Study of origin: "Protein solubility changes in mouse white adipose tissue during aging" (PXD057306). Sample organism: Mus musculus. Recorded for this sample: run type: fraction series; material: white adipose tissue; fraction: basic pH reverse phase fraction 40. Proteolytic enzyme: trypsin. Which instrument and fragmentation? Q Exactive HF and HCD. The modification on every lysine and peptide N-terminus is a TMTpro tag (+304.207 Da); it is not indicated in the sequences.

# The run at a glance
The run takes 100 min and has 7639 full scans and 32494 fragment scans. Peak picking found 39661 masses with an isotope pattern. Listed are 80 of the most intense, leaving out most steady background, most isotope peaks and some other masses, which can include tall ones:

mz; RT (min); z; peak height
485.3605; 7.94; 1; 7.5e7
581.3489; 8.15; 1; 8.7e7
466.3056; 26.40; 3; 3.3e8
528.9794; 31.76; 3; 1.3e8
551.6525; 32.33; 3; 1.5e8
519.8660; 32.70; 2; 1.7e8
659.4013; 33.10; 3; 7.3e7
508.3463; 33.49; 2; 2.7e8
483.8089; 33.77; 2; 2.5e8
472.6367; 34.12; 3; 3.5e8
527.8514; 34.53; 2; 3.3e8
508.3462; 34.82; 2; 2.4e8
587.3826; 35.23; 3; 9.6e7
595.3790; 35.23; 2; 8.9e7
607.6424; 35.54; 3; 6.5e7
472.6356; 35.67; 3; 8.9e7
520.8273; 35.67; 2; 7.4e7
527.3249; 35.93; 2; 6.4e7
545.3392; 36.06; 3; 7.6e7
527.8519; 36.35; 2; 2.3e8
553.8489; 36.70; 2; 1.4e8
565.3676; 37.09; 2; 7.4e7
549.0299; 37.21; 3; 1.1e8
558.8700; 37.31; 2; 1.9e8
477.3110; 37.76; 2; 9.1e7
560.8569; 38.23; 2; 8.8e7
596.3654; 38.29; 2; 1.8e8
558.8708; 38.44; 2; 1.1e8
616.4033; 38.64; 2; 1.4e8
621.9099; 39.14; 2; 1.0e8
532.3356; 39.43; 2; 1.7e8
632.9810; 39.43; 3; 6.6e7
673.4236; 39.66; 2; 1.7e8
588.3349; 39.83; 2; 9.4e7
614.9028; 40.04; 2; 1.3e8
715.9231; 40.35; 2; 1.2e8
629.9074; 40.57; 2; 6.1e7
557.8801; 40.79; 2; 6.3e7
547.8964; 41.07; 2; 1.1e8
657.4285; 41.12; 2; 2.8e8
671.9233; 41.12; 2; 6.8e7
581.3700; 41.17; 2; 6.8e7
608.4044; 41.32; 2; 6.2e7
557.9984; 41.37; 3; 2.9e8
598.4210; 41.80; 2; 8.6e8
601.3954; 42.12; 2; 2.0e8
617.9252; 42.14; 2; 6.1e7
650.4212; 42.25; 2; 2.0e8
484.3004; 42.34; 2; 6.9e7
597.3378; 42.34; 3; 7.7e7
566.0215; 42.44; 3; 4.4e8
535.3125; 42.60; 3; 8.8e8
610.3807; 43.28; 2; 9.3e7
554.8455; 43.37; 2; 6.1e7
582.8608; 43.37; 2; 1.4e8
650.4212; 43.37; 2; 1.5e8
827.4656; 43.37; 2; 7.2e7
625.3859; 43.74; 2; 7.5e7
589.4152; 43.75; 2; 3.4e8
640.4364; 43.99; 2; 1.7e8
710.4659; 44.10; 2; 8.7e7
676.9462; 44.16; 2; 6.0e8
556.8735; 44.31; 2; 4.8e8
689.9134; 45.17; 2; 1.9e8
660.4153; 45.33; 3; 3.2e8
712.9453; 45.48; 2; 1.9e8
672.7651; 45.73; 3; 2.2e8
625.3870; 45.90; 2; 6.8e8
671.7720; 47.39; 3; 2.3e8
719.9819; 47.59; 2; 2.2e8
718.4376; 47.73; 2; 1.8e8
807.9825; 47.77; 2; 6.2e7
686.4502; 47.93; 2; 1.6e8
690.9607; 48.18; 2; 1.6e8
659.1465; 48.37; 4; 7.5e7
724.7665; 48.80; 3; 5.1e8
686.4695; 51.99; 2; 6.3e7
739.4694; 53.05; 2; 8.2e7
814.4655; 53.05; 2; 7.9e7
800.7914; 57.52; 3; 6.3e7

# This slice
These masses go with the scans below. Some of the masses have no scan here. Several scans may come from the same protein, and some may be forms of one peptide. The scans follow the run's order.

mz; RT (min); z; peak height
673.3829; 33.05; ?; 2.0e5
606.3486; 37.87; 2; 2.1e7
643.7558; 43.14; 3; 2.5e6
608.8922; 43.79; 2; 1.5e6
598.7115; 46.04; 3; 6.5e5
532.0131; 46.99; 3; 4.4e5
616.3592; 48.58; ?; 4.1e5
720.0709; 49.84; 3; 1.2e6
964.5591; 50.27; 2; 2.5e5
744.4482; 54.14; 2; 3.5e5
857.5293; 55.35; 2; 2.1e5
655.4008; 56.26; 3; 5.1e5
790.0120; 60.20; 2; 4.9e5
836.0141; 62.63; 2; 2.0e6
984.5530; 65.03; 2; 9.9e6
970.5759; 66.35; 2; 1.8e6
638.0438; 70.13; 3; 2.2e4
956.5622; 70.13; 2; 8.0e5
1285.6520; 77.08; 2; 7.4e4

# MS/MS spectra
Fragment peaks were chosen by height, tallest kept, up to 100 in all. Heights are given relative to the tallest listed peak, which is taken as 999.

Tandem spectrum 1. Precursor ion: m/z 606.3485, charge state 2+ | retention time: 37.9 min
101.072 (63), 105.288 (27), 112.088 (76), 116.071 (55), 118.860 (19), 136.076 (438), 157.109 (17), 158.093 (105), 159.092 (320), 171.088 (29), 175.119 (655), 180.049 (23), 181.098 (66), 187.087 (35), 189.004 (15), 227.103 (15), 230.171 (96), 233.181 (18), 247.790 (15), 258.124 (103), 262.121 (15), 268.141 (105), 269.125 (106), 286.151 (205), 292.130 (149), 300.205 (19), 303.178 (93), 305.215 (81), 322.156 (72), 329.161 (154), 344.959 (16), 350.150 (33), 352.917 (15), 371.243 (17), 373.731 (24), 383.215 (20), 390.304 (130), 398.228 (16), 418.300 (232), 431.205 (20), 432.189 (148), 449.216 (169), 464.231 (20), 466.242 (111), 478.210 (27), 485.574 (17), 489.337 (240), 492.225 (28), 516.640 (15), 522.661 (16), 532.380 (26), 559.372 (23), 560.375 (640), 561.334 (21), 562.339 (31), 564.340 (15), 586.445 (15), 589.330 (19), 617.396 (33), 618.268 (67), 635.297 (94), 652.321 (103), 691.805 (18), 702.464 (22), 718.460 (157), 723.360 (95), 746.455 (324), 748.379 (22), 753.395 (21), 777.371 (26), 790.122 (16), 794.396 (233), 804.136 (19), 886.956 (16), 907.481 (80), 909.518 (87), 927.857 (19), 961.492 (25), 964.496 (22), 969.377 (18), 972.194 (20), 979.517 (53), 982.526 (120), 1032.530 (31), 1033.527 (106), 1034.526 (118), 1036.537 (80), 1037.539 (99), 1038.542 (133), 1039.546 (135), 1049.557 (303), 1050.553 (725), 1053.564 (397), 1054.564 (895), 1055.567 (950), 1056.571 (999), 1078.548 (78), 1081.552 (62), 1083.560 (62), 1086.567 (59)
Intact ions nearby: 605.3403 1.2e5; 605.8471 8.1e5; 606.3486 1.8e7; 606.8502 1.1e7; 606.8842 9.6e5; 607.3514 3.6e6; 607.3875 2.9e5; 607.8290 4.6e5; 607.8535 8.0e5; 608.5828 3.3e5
Labelled peaks:
101.07 imm Q
112.09 imm R-NH3
136.08 imm Y
157.11 y1-H2O
158.09 y1-NH3
159.09 imm W
175.12 y1
286.15 y2-NH3
303.18 y2
305.22 whole tag
329.16 int. AAW
390.30 a1
418.30 b1
449.22 y3-NH3
466.24 y3
478.21 int. WYQ
489.34 b2
492.23 int. AAWY
532.38 a3
560.38 b3
635.30 y4-NH3
652.32 y4
718.46 a4
723.36 y5
746.46 b4
777.37 y6-NH3
794.40 y6
909.52 b5
Match: LAAWYQR
Probability: 99%
From: Glutathione S-transferase theta-1 (Gstt1, Q64471)

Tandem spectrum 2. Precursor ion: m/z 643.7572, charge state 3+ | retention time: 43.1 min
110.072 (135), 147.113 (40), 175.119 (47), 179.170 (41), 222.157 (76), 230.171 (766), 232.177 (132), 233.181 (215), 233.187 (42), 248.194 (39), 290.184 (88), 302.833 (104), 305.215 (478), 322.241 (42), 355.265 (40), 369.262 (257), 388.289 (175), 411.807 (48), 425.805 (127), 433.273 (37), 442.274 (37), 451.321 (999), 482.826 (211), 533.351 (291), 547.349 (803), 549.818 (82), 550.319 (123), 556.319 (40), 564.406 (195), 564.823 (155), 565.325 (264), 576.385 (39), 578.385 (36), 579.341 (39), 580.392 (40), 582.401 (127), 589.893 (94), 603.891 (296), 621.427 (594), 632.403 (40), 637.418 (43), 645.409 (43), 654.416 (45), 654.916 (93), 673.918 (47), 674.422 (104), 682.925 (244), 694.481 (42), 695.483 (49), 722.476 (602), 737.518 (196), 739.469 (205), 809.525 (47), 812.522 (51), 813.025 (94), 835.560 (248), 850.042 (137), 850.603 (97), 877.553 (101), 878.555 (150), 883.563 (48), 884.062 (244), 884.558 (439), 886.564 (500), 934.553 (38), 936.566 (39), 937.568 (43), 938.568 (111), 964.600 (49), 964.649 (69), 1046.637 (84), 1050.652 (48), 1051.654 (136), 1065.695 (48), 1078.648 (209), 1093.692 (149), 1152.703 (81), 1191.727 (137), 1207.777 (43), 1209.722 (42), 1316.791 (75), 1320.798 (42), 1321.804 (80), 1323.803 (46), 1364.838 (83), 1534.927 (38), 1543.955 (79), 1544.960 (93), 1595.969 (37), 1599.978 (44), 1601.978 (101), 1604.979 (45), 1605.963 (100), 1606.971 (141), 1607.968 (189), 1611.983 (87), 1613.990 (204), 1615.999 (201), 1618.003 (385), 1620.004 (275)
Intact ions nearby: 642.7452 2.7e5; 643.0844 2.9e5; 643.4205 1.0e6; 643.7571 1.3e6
Labelled peaks:
305.22 whole tag
369.26 b1 2+
425.81 b2 2+
451.32 y1
482.83 b3 2+
547.35 b4 2+
564.41 y2
603.89 b5 2+
621.43 y3
637.42 precursor-H2O 3+
645.41 b6-H2O 2+
654.42 b6 2+
654.92 b6 2+ iso1
673.92 b7-H2O 2+
674.42 b7-H2O 2+ iso1
682.93 b7 2+
722.48 y4
737.52 b1
739.47 b8 2+
835.56 y5
850.60 b2
964.60 y6
964.65 b3
1065.70 a4
1078.65 y7
1093.69 b4
1191.73 y8
1364.84 b7
Match: KINELTGIK with an M+1 precursor
Probability: 90%
From: 26S proteasome regulatory subunit 7 (Psmc2, P46471)

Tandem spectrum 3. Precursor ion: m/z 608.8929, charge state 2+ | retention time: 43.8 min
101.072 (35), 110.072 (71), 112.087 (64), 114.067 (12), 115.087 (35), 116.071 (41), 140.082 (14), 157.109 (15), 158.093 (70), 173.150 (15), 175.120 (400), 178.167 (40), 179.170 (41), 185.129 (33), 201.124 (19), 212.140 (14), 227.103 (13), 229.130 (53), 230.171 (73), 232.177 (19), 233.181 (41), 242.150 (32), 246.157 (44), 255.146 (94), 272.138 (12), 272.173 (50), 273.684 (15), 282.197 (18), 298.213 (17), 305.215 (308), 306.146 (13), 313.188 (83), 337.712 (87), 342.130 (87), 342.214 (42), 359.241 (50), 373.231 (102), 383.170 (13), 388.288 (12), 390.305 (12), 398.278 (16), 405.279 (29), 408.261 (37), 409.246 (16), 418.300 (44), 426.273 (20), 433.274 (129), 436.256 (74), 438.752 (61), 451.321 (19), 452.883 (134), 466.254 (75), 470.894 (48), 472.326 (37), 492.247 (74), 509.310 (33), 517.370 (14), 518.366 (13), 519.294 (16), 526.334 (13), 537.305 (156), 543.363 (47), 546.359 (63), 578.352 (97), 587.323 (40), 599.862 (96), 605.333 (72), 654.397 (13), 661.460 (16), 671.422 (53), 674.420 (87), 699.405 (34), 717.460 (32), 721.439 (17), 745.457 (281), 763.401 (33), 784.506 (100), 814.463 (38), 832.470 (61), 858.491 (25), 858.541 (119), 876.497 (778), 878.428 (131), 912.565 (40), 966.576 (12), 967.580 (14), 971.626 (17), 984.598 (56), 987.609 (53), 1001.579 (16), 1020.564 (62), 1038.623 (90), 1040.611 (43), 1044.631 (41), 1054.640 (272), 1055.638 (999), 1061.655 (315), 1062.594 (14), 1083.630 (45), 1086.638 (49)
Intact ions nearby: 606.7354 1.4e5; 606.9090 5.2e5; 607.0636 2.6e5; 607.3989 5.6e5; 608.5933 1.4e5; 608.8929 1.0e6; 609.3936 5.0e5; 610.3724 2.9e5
Labelled peaks:
101.07 imm Q
112.09 imm R-NH3
157.11 y1-H2O
158.09 y1-NH3
175.12 y1
229.13 y2-NH3
246.16 y2
298.21 int. ALL
305.22 whole tag
313.19 int. LQA
342.21 y3-NH3
359.24 y3
405.28 a1
426.27 int. LQAL
433.27 b1
472.33 y4
518.37 a2
526.33 y5-NH3
543.36 y5
546.36 b2
654.40 y6-NH3
671.42 y6
674.42 b3
717.46 a4
745.46 b4
784.51 y7
858.54 b5
971.63 b6
Match: QLQALLAR
Probability: 99%
From: Isoform 2 of Synaptopodin (Synpo, Q8CC35-2) (or a close relative)

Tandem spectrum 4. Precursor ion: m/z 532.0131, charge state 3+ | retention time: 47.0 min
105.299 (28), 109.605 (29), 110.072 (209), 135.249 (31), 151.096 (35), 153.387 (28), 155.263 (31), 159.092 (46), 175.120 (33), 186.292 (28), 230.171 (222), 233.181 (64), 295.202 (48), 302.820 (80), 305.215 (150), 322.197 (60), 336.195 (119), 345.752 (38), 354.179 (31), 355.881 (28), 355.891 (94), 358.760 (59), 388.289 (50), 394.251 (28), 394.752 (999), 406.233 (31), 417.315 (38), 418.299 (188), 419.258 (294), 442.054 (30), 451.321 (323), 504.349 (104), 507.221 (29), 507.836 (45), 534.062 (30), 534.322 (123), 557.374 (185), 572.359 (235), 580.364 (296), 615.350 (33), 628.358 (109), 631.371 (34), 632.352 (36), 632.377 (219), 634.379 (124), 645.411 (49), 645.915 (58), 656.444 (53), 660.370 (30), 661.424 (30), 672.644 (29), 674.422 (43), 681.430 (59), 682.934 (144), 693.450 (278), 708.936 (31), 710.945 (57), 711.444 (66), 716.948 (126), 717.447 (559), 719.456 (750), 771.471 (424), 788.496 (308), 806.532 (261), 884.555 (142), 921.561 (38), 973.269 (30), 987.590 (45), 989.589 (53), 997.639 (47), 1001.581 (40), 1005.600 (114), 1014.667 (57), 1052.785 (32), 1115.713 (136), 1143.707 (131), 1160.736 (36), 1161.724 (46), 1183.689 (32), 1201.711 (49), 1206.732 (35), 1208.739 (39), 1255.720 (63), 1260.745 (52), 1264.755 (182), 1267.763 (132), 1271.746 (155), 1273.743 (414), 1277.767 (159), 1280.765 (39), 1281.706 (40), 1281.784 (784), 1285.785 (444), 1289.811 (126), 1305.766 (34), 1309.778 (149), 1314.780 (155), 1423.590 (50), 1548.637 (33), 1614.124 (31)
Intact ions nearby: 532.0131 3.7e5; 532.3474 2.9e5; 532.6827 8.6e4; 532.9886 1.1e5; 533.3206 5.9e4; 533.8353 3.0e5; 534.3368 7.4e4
Labelled peaks:
305.22 whole tag
394.75 b4 2+
418.30 b1
451.32 y1
507.84 b6 2+
557.37 b2-NH3
572.36 b7 2+
580.36 y2
656.44 b3-NH3
693.45 y3
771.47 b4-NH3
788.50 b4
806.53 y4
884.56 b5-NH3
921.56 y5
997.64 b6-NH3
1014.67 b6
1115.71 a7
1143.71 b7
Match: IRVDILEK
Probability: 99%
From: Glutathione S-transferase Mu 6 (Gstm6, O35660)

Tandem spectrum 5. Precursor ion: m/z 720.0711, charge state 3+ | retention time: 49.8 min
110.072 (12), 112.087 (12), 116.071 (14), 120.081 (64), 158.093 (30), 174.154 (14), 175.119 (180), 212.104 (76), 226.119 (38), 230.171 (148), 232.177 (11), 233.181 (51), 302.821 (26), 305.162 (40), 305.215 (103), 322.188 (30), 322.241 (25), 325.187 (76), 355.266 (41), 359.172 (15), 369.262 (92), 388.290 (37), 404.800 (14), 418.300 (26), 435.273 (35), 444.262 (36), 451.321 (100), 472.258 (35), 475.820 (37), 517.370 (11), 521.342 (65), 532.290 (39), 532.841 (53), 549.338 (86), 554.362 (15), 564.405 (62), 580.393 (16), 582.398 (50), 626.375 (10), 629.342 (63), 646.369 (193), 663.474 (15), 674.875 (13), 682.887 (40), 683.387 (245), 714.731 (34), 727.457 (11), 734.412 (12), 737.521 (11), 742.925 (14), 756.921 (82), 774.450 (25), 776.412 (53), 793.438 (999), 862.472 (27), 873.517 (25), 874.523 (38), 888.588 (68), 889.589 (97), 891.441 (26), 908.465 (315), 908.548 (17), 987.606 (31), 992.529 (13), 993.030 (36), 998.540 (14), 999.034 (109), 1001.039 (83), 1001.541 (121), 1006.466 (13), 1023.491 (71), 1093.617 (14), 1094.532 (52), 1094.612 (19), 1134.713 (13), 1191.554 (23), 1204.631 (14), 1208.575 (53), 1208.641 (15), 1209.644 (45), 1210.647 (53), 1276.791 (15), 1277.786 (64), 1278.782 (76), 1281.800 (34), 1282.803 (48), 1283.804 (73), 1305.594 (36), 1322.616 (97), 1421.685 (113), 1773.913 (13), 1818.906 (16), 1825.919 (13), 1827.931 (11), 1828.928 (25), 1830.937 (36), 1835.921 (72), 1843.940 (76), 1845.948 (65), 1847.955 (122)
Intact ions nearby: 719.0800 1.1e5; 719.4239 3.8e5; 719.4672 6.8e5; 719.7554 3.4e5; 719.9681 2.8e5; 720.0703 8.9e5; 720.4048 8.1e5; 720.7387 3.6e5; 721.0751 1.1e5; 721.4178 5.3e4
Labelled peaks:
112.09 imm R-NH3
120.08 imm F
158.09 y1-NH3
175.12 y1
212.10 int. PN
305.16 y2-NH3
305.22 whole tag
322.19 y2
325.19 int. PNL
359.17 int. FPN
369.26 b1 2+
435.27 y3
472.26 int. FPNL
475.82 b3 2+
532.29 y4-NH3
532.84 b4 2+
629.34 y5-NH3
646.37 y5
674.88 b7-NH3 2+
683.39 b7 2+
737.52 b1
756.92 b8 2+
776.41 y6-NH3
793.44 y6
862.47 b10 2+
891.44 y7-NH3
908.47 y7
1006.47 y8-NH3
1023.49 y8
1094.53 y9
1191.55 y10-NH3
1208.58 y10
1305.59 y11-NH3
1322.62 y11
1421.69 y12
Match: KVNNADDFPNLFR
Probability: 99%
From: Acetyl-CoA carboxylase 1 (Acaca, Q5SWU9)

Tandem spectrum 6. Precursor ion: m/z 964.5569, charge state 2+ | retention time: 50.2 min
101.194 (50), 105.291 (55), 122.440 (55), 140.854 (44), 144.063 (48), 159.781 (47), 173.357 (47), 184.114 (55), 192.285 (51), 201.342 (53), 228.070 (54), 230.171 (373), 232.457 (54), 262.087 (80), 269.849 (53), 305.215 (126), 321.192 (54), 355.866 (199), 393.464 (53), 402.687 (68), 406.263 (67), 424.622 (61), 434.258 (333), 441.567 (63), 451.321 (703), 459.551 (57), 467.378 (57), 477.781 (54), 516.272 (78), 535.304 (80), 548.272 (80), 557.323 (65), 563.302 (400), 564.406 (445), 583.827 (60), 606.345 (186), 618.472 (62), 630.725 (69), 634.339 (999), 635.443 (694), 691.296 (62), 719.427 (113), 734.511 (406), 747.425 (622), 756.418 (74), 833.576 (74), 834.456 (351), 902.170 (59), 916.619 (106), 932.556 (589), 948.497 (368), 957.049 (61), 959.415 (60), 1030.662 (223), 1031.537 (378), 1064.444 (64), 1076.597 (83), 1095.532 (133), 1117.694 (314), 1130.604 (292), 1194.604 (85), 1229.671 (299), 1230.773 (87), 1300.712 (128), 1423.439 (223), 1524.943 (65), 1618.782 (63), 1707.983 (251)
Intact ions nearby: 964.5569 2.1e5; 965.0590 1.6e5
Labelled peaks:
262.09 int. NM[Oxidation]
305.22 whole tag
406.26 a1
434.26 b1
451.32 y1
535.30 a2
563.30 b2
564.41 y2
606.35 a3
634.34 b3
635.44 y3
719.43 a4
734.51 y4
747.43 b4
833.58 y5
834.46 b5
916.62 y6-CH4SO
932.56 precursor-CH4SO 2+
948.50 b6
1030.66 y7-CH4SO
1031.54 b7-CH4SO
1095.53 b7
1117.69 y8-CH4SO
1130.60 b8-CH4SO
1194.60 b8
1229.67 b9-CH4SO
1230.77 y9-CH4SO
1300.71 b10-CH4SO
Match: EEAISNM[Oxidation]VVALK
Probability: 99%
From: Acetyl-CoA carboxylase 1 (Acaca, Q5SWU9) (or a close relative)

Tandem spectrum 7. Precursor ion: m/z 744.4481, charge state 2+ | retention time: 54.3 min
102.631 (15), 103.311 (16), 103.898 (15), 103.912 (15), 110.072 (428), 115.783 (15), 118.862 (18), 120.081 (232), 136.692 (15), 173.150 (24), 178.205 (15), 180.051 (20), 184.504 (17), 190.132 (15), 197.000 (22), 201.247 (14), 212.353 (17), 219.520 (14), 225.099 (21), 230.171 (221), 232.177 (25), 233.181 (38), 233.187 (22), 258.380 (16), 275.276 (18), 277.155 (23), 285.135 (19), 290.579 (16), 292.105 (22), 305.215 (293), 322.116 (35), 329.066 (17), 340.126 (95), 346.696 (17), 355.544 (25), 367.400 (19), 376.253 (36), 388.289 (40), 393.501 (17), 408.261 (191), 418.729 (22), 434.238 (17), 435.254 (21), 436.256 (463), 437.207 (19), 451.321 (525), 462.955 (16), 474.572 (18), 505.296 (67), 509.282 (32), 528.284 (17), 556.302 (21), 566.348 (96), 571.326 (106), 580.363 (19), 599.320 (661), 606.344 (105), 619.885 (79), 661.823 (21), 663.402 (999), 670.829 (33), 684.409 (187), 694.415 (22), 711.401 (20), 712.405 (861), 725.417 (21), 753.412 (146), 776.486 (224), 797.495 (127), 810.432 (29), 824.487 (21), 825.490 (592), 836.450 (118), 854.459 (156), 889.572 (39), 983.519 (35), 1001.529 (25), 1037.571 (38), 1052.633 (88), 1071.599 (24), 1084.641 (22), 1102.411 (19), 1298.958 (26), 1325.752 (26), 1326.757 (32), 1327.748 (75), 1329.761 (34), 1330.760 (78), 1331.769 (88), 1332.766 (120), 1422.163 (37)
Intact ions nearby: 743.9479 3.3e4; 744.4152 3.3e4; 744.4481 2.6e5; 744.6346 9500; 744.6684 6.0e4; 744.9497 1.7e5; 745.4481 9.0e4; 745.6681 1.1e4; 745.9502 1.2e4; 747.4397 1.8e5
Labelled peaks:
277.16 int. YL
305.22 whole tag
408.26 a1
436.26 b1
451.32 y1
566.35 y2
571.33 a2
599.32 b2
663.40 y3
684.41 a3
712.41 b3
776.49 y4
797.50 a4
825.49 b4
889.57 y5
1037.57 b6
1052.63 y6
Match: MYLLPDK
Probability: 99%
From: Extended synaptotagmin-2 (Esyt2, Q3TZZ7)

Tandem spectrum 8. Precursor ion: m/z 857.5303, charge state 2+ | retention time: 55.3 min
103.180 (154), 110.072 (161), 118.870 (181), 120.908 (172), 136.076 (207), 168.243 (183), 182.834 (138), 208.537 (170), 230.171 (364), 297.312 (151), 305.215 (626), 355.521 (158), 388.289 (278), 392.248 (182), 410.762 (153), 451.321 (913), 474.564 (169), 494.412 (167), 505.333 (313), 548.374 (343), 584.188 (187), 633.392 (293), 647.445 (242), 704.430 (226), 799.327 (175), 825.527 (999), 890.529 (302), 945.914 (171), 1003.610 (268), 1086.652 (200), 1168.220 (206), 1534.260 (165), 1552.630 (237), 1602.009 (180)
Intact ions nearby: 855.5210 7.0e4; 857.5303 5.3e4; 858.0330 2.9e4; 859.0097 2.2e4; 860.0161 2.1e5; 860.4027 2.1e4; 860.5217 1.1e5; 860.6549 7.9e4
Labelled peaks:
305.22 whole tag
392.25 b1
451.32 y1
505.33 b2
633.39 b3
647.45 y3-CH4SO
704.43 b4
825.53 precursor-CH4SO 2+
890.53 b6
1003.61 b7
1086.65 b8-CH4SO
Match: SLQASVLM[Oxidation]IK
Probability: 99%
From: Serine hydrolase-like protein (Serhl, Q9EPB5)

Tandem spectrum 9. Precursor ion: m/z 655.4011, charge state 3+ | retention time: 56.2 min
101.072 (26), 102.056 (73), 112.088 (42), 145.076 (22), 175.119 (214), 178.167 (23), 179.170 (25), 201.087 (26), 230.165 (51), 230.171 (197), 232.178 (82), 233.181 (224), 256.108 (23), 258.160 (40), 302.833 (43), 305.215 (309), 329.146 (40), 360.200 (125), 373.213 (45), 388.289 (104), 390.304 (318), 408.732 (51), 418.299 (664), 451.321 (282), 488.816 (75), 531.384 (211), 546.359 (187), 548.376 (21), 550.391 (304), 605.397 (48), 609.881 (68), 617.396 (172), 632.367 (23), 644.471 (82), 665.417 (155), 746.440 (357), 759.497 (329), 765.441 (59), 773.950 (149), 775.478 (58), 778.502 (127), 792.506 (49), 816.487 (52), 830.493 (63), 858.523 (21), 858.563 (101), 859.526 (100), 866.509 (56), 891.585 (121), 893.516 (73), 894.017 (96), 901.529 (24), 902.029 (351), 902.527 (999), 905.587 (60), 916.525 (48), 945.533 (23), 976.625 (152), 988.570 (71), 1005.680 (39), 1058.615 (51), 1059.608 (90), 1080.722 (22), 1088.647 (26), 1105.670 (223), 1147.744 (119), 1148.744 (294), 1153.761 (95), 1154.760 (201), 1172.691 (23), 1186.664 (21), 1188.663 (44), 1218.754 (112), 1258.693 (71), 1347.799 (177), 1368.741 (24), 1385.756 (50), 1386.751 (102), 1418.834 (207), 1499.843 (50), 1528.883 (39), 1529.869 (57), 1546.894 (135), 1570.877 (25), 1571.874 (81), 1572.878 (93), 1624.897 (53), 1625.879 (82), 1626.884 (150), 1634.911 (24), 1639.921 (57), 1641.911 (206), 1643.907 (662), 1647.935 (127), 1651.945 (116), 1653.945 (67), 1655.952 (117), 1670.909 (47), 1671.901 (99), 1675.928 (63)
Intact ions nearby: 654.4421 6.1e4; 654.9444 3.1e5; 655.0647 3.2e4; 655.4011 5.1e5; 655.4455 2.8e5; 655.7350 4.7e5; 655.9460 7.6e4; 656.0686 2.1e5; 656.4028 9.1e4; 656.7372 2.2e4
Labelled peaks:
101.07 imm Q
102.06 imm E
112.09 imm R-NH3
175.12 y1
305.22 whole tag
329.15 int. QAE
360.20 y3
390.30 a1
418.30 b1
488.82 y6 2+
546.36 b2
609.88 y8 2+
617.40 b3
746.44 b4
765.44 y11-NH3 2+
773.95 y11 2+
775.48 y4-NH3
792.51 y4
859.53 b5
905.59 y5
976.63 y6
988.57 b6
1059.61 b7
1088.65 y7-NH3
1105.67 y7
1172.69 b8
1218.75 y8
1347.80 y9
1418.83 y10
1528.88 y11-H2O
1529.87 y11-NH3
1546.89 y11
Match: LQAEIEALKGQR
Probability: 99%
From: Keratin, type II cytoskeletal 8 (Krt8, P11679) (or a close relative)

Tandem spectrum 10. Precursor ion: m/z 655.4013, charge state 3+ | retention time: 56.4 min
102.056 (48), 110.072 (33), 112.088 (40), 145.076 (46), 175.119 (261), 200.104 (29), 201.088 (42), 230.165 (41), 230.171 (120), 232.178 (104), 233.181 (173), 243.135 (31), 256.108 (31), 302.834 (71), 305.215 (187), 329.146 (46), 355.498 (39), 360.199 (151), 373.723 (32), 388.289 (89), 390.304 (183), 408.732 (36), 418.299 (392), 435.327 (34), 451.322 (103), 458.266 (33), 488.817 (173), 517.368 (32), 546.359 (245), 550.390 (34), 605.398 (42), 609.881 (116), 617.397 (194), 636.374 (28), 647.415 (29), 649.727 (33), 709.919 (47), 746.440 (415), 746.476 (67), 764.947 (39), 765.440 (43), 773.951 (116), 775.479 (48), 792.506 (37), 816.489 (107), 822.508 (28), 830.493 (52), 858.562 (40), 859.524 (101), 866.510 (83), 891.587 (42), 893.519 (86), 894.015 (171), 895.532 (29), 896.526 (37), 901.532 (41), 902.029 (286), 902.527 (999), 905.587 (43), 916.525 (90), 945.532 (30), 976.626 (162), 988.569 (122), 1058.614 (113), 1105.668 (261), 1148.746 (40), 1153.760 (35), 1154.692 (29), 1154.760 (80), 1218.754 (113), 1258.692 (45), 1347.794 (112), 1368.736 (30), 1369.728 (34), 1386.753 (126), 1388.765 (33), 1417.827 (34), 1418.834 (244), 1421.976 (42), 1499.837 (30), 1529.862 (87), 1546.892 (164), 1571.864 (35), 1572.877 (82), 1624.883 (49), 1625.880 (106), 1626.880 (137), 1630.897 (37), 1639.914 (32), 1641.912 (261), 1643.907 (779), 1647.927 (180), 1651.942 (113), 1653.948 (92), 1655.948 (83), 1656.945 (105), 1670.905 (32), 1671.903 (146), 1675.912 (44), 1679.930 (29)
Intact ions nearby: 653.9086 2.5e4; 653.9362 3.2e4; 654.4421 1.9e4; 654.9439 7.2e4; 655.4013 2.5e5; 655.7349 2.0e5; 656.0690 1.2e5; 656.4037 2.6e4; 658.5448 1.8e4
Same precursor as scan 9 and at about the same time. The peaks in common include scan 9's y6 2+, y7, y8, y8 2+, y9, y10, y11 and y11 2+.
Labelled peaks:
102.06 imm E
112.09 imm R-NH3
175.12 y1
305.22 whole tag
329.15 int. QAE
360.20 y3
390.30 a1
418.30 b1
488.82 y6 2+
546.36 b2
609.88 y8 2+
617.40 b3
649.73 precursor-NH3 3+
709.92 y10 2+
746.44 b4
746.48 int. EALK
764.95 y11-H2O 2+
765.44 y11-NH3 2+
773.95 y11 2+
775.48 y4-NH3
792.51 y4
822.51 b10-H2O 2+
859.52 b5
895.53 b11 2+
905.59 y5
976.63 y6
988.57 b6
1105.67 y7
1218.75 y8
1347.79 y9
1418.83 y10
1529.86 y11-NH3
1546.89 y11
Match: LQAEIEALKGQR
Probability: 99%
From: Keratin, type II cytoskeletal 8 (Krt8, P11679) (or a close relative)

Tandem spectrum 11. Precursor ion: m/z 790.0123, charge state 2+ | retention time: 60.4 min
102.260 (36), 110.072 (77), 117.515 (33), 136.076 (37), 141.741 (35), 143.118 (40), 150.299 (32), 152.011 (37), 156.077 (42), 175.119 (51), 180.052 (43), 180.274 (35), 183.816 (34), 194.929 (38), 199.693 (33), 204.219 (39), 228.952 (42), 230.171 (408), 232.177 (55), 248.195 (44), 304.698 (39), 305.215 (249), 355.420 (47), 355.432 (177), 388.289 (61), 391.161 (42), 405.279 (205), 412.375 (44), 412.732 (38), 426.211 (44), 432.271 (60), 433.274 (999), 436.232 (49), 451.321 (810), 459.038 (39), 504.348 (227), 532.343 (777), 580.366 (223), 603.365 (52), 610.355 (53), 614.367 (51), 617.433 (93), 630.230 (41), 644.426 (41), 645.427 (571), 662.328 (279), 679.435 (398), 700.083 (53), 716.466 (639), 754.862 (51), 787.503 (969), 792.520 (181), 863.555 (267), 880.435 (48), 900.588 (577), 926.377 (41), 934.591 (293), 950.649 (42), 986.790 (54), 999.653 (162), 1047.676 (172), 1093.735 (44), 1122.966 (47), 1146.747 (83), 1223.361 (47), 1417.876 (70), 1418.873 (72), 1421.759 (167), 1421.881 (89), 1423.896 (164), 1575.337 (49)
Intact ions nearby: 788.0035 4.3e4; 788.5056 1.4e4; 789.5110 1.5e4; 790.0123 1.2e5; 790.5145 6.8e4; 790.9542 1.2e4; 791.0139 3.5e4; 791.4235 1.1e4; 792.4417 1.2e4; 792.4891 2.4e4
Labelled peaks:
305.22 whole tag
405.28 a1
433.27 b1
451.32 y1
504.35 a2
532.34 b2
580.37 y2
617.43 a3
645.43 b3
679.44 y3
716.47 b4
787.50 b5
792.52 y4
863.56 y5
900.59 b6
934.59 y6
999.65 b7
1047.68 y7
1146.75 y8
Match: QVLAAIVEK
Probability: 99%
From: Phosphoacetylglucosamine mutase (Pgm3, Q9CYR6)

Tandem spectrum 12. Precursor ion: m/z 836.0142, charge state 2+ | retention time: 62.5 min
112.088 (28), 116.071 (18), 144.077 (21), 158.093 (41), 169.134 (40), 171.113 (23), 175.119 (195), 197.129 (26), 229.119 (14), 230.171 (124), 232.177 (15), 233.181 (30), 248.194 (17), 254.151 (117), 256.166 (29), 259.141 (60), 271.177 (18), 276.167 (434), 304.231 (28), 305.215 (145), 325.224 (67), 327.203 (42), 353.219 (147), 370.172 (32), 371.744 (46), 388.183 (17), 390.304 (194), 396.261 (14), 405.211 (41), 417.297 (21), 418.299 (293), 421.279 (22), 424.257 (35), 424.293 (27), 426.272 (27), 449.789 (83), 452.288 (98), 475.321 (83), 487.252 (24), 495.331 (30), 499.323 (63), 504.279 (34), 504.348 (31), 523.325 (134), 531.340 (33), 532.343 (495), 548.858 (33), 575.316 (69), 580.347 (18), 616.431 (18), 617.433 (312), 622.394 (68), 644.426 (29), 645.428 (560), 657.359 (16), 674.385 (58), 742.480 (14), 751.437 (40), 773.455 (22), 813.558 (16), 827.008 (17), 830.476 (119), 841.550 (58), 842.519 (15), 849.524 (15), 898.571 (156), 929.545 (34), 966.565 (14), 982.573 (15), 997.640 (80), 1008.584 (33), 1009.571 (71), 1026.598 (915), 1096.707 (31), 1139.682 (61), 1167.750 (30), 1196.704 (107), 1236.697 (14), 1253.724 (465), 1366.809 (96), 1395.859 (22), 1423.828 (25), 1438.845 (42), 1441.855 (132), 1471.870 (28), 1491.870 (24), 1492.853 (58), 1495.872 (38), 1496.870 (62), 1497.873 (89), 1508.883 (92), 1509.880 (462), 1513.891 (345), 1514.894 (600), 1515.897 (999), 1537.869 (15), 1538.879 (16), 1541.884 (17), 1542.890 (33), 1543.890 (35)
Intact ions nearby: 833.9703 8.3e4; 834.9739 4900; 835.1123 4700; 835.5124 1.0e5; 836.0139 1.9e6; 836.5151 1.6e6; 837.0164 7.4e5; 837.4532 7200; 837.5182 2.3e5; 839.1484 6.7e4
Labelled peaks:
112.09 imm R-NH3
158.09 y1-NH3
169.13 int. PV-CO
171.11 int. GI
175.12 y1
197.13 int. PV
229.12 int. VE
254.15 int. PVG
256.17 int. VGV
259.14 y2-NH3
276.17 y2
305.22 whole tag
327.20 int. GVVA
353.22 int. PVGV
388.18 y3-NH3
390.30 a1
405.21 y3
418.30 b1
452.29 int. PVGVV
475.32 b2
487.25 y4-NH3
504.28 y4
504.35 a3
523.33 int. PVGVVA
532.34 b3
575.32 y5
617.43 a4
645.43 b4
657.36 y6-NH3
674.39 y6
742.48 b5
773.46 y7
813.56 a6
827.01 precursor-H2O 2+
830.48 y8
841.55 b6
898.57 b7
929.55 y9
997.64 b8
1008.58 y10-H2O
1009.57 y10-NH3
1026.60 y10
1096.71 b9
1139.68 y11
1167.75 b10
1196.70 y12
1236.70 y13-NH3
1253.72 y13
1395.86 b12
Match: LGGIPVGVVAVETR
Probability: 99%
From: Acetyl-CoA carboxylase 1 (Acaca, Q5SWU9)

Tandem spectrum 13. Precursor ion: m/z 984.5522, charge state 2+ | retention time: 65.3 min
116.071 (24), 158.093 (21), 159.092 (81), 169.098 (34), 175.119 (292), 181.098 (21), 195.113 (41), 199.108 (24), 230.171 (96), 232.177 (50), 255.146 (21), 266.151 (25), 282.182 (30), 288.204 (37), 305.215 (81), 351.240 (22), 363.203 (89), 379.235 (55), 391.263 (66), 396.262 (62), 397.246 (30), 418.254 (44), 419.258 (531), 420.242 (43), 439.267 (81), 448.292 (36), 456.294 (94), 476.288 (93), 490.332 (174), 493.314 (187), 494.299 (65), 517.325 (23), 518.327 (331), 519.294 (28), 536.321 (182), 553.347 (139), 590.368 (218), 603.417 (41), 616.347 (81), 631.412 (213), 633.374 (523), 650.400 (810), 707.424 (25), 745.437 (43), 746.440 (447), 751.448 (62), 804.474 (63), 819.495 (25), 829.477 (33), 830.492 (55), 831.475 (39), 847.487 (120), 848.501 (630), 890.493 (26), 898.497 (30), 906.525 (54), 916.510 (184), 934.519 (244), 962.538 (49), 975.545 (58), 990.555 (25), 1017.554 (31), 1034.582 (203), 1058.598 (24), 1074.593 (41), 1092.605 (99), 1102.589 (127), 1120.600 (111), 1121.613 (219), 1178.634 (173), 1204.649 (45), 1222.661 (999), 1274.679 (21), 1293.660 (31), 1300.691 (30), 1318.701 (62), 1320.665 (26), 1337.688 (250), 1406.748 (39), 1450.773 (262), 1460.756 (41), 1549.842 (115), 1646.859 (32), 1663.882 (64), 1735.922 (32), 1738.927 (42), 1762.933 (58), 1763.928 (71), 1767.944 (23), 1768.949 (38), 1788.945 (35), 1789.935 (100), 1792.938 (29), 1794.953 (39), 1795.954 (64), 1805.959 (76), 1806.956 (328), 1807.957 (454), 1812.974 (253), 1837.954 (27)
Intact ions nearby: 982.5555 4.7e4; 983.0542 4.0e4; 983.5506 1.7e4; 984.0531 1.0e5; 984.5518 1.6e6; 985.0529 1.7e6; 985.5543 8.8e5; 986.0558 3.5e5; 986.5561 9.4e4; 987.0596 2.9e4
Labelled peaks:
158.09 y1-NH3
159.09 imm W
169.10 int. PA
175.12 y1
181.10 int. PT-H2O
195.11 int. PP
199.11 int. PT
266.15 int. PPA
282.18 int. PAL
288.20 y2
305.22 whole tag
363.20 int. PPPA
379.24 int. PPAL
391.26 a1
419.26 b1
439.27 y4-NH3
456.29 y4
476.29 int. PPPAL
490.33 a2
518.33 b2
536.32 y5-NH3
553.35 y5
603.42 a3
631.41 b3
633.37 y6-NH3
650.40 y6
746.44 b4
751.45 y7
819.50 a5
829.48 b5-H2O
830.49 y8-H2O
831.48 y8-NH3
847.49 b5
848.50 y8
906.53 a6
916.51 b6-H2O
934.52 b6
975.55 precursor-H2O 2+
1017.55 y9-NH3
1034.58 y9
1092.61 a7
1102.59 b7-H2O
1120.60 b7
1121.61 y10
1204.65 y11-H2O
1222.66 y11
1300.69 b9-H2O
1318.70 b9
1320.67 y12-NH3
1337.69 y12
1450.77 y13
1549.84 y14
1663.88 b13-NH3
Match: NVLDTSWPTPPPALR
Probability: 99%
From: Unconventional myosin-Ic (Myo1c, Q9WTI7)

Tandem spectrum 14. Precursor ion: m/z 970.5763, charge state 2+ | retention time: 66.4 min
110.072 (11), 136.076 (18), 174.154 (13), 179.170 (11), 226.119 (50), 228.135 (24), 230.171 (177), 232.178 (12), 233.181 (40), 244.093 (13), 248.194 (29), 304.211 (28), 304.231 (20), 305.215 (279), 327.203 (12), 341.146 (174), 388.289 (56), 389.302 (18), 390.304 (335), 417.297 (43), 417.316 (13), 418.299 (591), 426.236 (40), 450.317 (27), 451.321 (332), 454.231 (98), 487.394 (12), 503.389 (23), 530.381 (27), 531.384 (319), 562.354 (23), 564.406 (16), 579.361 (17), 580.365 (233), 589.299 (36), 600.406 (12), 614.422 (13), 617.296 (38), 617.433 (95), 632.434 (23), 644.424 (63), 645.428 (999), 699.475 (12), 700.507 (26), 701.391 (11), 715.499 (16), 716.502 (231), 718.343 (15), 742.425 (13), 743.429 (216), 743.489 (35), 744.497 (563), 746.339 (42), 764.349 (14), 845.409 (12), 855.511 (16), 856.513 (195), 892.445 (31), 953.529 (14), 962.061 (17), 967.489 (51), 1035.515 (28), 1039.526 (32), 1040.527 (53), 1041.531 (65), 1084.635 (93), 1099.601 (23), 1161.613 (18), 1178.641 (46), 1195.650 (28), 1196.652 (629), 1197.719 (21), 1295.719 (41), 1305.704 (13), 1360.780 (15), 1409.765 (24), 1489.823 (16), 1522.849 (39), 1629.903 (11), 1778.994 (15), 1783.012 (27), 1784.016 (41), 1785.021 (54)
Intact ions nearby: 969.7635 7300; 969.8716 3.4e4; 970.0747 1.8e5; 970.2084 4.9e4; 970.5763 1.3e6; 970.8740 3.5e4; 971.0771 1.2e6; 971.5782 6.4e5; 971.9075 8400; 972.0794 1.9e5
Labelled peaks:
136.08 imm Y
226.12 int. PQ
228.14 int. LN
244.09 int. QD
305.22 whole tag
327.20 int. LNV
341.15 int. PQD
390.30 a1
418.30 b1
451.32 y1
454.23 int. PQDL
503.39 a2
531.38 b2
562.35 y2-H2O
580.37 y2
617.30 int. PQDLY
617.43 a3
645.43 b3
716.50 a4
743.43 y3
744.50 b4
746.34 int. PQDLYE
856.51 y4
953.53 y5-H2O
962.06 precursor-NH3 2+
1084.64 b7
1099.60 y6
1178.64 y7-H2O
1196.65 y7
1197.72 b8
1295.72 y8
1360.78 b9
1409.77 y9
1489.82 b10
1522.85 y10
Match: ILNVPQDLYEK
Probability: 99%
From: Acetyl-CoA carboxylase 1 (Acaca, Q5SWU9)

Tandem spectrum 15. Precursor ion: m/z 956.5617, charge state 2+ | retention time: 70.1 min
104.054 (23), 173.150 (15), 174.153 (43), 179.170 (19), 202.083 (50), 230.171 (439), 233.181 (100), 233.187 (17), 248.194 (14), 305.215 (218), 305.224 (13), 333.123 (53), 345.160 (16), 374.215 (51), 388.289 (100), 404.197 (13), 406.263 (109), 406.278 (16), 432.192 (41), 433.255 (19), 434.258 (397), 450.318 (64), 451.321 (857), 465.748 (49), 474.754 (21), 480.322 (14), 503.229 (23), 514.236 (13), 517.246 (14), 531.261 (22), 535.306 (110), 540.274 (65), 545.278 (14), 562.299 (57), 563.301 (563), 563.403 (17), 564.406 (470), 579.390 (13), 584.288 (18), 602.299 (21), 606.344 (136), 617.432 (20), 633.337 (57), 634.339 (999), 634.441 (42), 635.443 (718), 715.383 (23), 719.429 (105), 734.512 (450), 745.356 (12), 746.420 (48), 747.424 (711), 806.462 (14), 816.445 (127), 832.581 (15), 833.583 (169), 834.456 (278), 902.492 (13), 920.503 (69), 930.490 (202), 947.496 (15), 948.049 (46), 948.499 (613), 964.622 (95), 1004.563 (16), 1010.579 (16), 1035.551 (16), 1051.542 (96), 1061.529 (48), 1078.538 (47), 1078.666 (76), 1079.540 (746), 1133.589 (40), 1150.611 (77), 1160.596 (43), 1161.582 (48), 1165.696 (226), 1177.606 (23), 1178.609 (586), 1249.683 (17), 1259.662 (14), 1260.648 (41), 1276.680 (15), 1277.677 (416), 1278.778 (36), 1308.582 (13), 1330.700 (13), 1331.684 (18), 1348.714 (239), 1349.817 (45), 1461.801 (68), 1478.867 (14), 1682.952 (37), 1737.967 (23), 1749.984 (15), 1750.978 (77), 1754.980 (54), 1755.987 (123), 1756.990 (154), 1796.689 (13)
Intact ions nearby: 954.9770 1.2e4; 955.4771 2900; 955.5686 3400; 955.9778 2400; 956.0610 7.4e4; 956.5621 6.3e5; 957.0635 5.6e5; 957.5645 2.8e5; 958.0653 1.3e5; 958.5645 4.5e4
Compared with scan 6, the neutral mass is about 15.99 Da lighter. Shared peaks include scan 6's b4, b5, b6, y1, y2, y3, y4 and y5. Shifted by that mass: that scan's b7 to 1079.54, b8 to 1178.61.
Labelled peaks:
104.05 imm M
202.08 int. SN
305.22 whole tag
333.12 int. SNM
345.16 int. NMV
406.26 a1
432.19 int. SNMV
434.26 b1
451.32 y1
535.31 a2
563.30 b2
564.41 y2
606.34 a3
617.43 y3-H2O
634.34 b3
635.44 y3
719.43 a4
734.51 y4
747.42 b4
806.46 a5
816.45 b5-H2O
833.58 y5
834.46 b5
920.50 a6
930.49 b6-H2O
948.05 precursor-NH3 2+
948.50 b6
964.62 y6
1051.54 a7
1061.53 b7-H2O
1078.67 y7
1079.54 b7
1150.61 a8
1160.60 b8-H2O
1161.58 b8-NH3
1165.70 y8
1178.61 b8
1249.68 a9
1259.66 b9-H2O
1260.65 b9-NH3
1277.68 b9
1278.78 y9
1330.70 b10-H2O
1331.68 b10-NH3
1348.71 b10
1349.82 y10
1461.80 b11
1478.87 y11
Match: EEAISNMVVALK
Probability: 99%
From: Acetyl-CoA carboxylase 1 (Acaca, Q5SWU9) (or a close relative)

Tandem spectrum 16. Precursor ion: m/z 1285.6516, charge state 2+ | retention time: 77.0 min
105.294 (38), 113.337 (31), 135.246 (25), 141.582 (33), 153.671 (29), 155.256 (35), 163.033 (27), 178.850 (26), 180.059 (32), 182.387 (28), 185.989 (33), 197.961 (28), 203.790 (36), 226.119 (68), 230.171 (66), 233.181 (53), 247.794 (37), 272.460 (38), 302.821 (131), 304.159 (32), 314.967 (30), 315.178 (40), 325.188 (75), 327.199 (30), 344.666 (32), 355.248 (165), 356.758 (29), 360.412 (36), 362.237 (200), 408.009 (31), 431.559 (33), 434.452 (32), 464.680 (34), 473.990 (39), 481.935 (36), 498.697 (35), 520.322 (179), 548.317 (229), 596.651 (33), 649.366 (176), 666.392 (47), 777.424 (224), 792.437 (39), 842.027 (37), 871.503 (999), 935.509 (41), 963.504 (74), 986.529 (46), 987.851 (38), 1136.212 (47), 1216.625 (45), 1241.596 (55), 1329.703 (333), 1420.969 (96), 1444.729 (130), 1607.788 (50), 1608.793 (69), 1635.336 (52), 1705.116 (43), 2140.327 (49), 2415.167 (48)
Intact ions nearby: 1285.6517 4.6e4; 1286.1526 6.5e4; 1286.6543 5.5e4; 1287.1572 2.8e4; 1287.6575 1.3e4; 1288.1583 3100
Labelled peaks:
226.12 int. PQ
315.18 int. GTR
325.19 int. PQV
362.24 b1
520.32 a2
548.32 b2
649.37 b3
777.42 b4
871.50 y8
935.51 a5
963.50 b5
986.53 y9
1216.63 y11
1241.60 b7
1329.70 y12
1444.73 y13
1607.79 y14
1608.79 y14 iso1
Match: GWTQWYDLTEDGTRPQVIT
Probability: 99%
From: Extended synaptotagmin-2 (Esyt2, Q3TZZ7)

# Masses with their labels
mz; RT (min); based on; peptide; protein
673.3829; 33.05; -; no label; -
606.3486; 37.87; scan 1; LAAWYQR; Gstt1
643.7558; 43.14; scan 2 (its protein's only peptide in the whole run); KINELTGIK with an M+1 precursor; Psmc2 (rests on one peptide)
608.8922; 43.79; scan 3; QLQALLAR; Synpo (or a close relative)
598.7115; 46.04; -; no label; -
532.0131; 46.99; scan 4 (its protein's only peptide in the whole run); IRVDILEK; Gstm6 (rests on one peptide)
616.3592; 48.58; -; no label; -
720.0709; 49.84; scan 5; KVNNADDFPNLFR; Acaca
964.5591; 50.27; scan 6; EEAISNM[Oxidation]VVALK; Acaca (or a close relative)
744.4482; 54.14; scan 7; MYLLPDK; Esyt2
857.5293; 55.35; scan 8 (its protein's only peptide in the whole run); SLQASVLM[Oxidation]IK; Serhl (rests on one peptide)
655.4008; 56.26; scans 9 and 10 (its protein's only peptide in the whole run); LQAEIEALKGQR; Krt8 (or a close relative) (rests on one peptide)
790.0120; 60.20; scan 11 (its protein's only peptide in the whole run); QVLAAIVEK; Pgm3 (rests on one peptide)
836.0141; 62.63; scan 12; LGGIPVGVVAVETR; Acaca
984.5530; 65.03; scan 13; NVLDTSWPTPPPALR; Myo1c
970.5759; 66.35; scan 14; ILNVPQDLYEK; Acaca
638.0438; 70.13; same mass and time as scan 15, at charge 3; EEAISNMVVALK; Acaca (or a close relative)
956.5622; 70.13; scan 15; EEAISNMVVALK; Acaca (or a close relative)
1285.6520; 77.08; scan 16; GWTQWYDLTEDGTRPQVIT; Esyt2

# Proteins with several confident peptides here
- Scans 5, 6, 12, 14 and 15: 4 peptides of Acetyl-CoA carboxylase 1 (Acaca, Q5SWU9). These scans cover residues 277-287, 322-334, 567-578 and 1977-1990 of its 2345 residues. 1 of the peptides could also come from a close relative.
- Scans 7 and 16: 2 peptides of Extended synaptotagmin-2 (Esyt2, Q3TZZ7). These scans cover residues 751-757 and 827-845 of its 845 residues.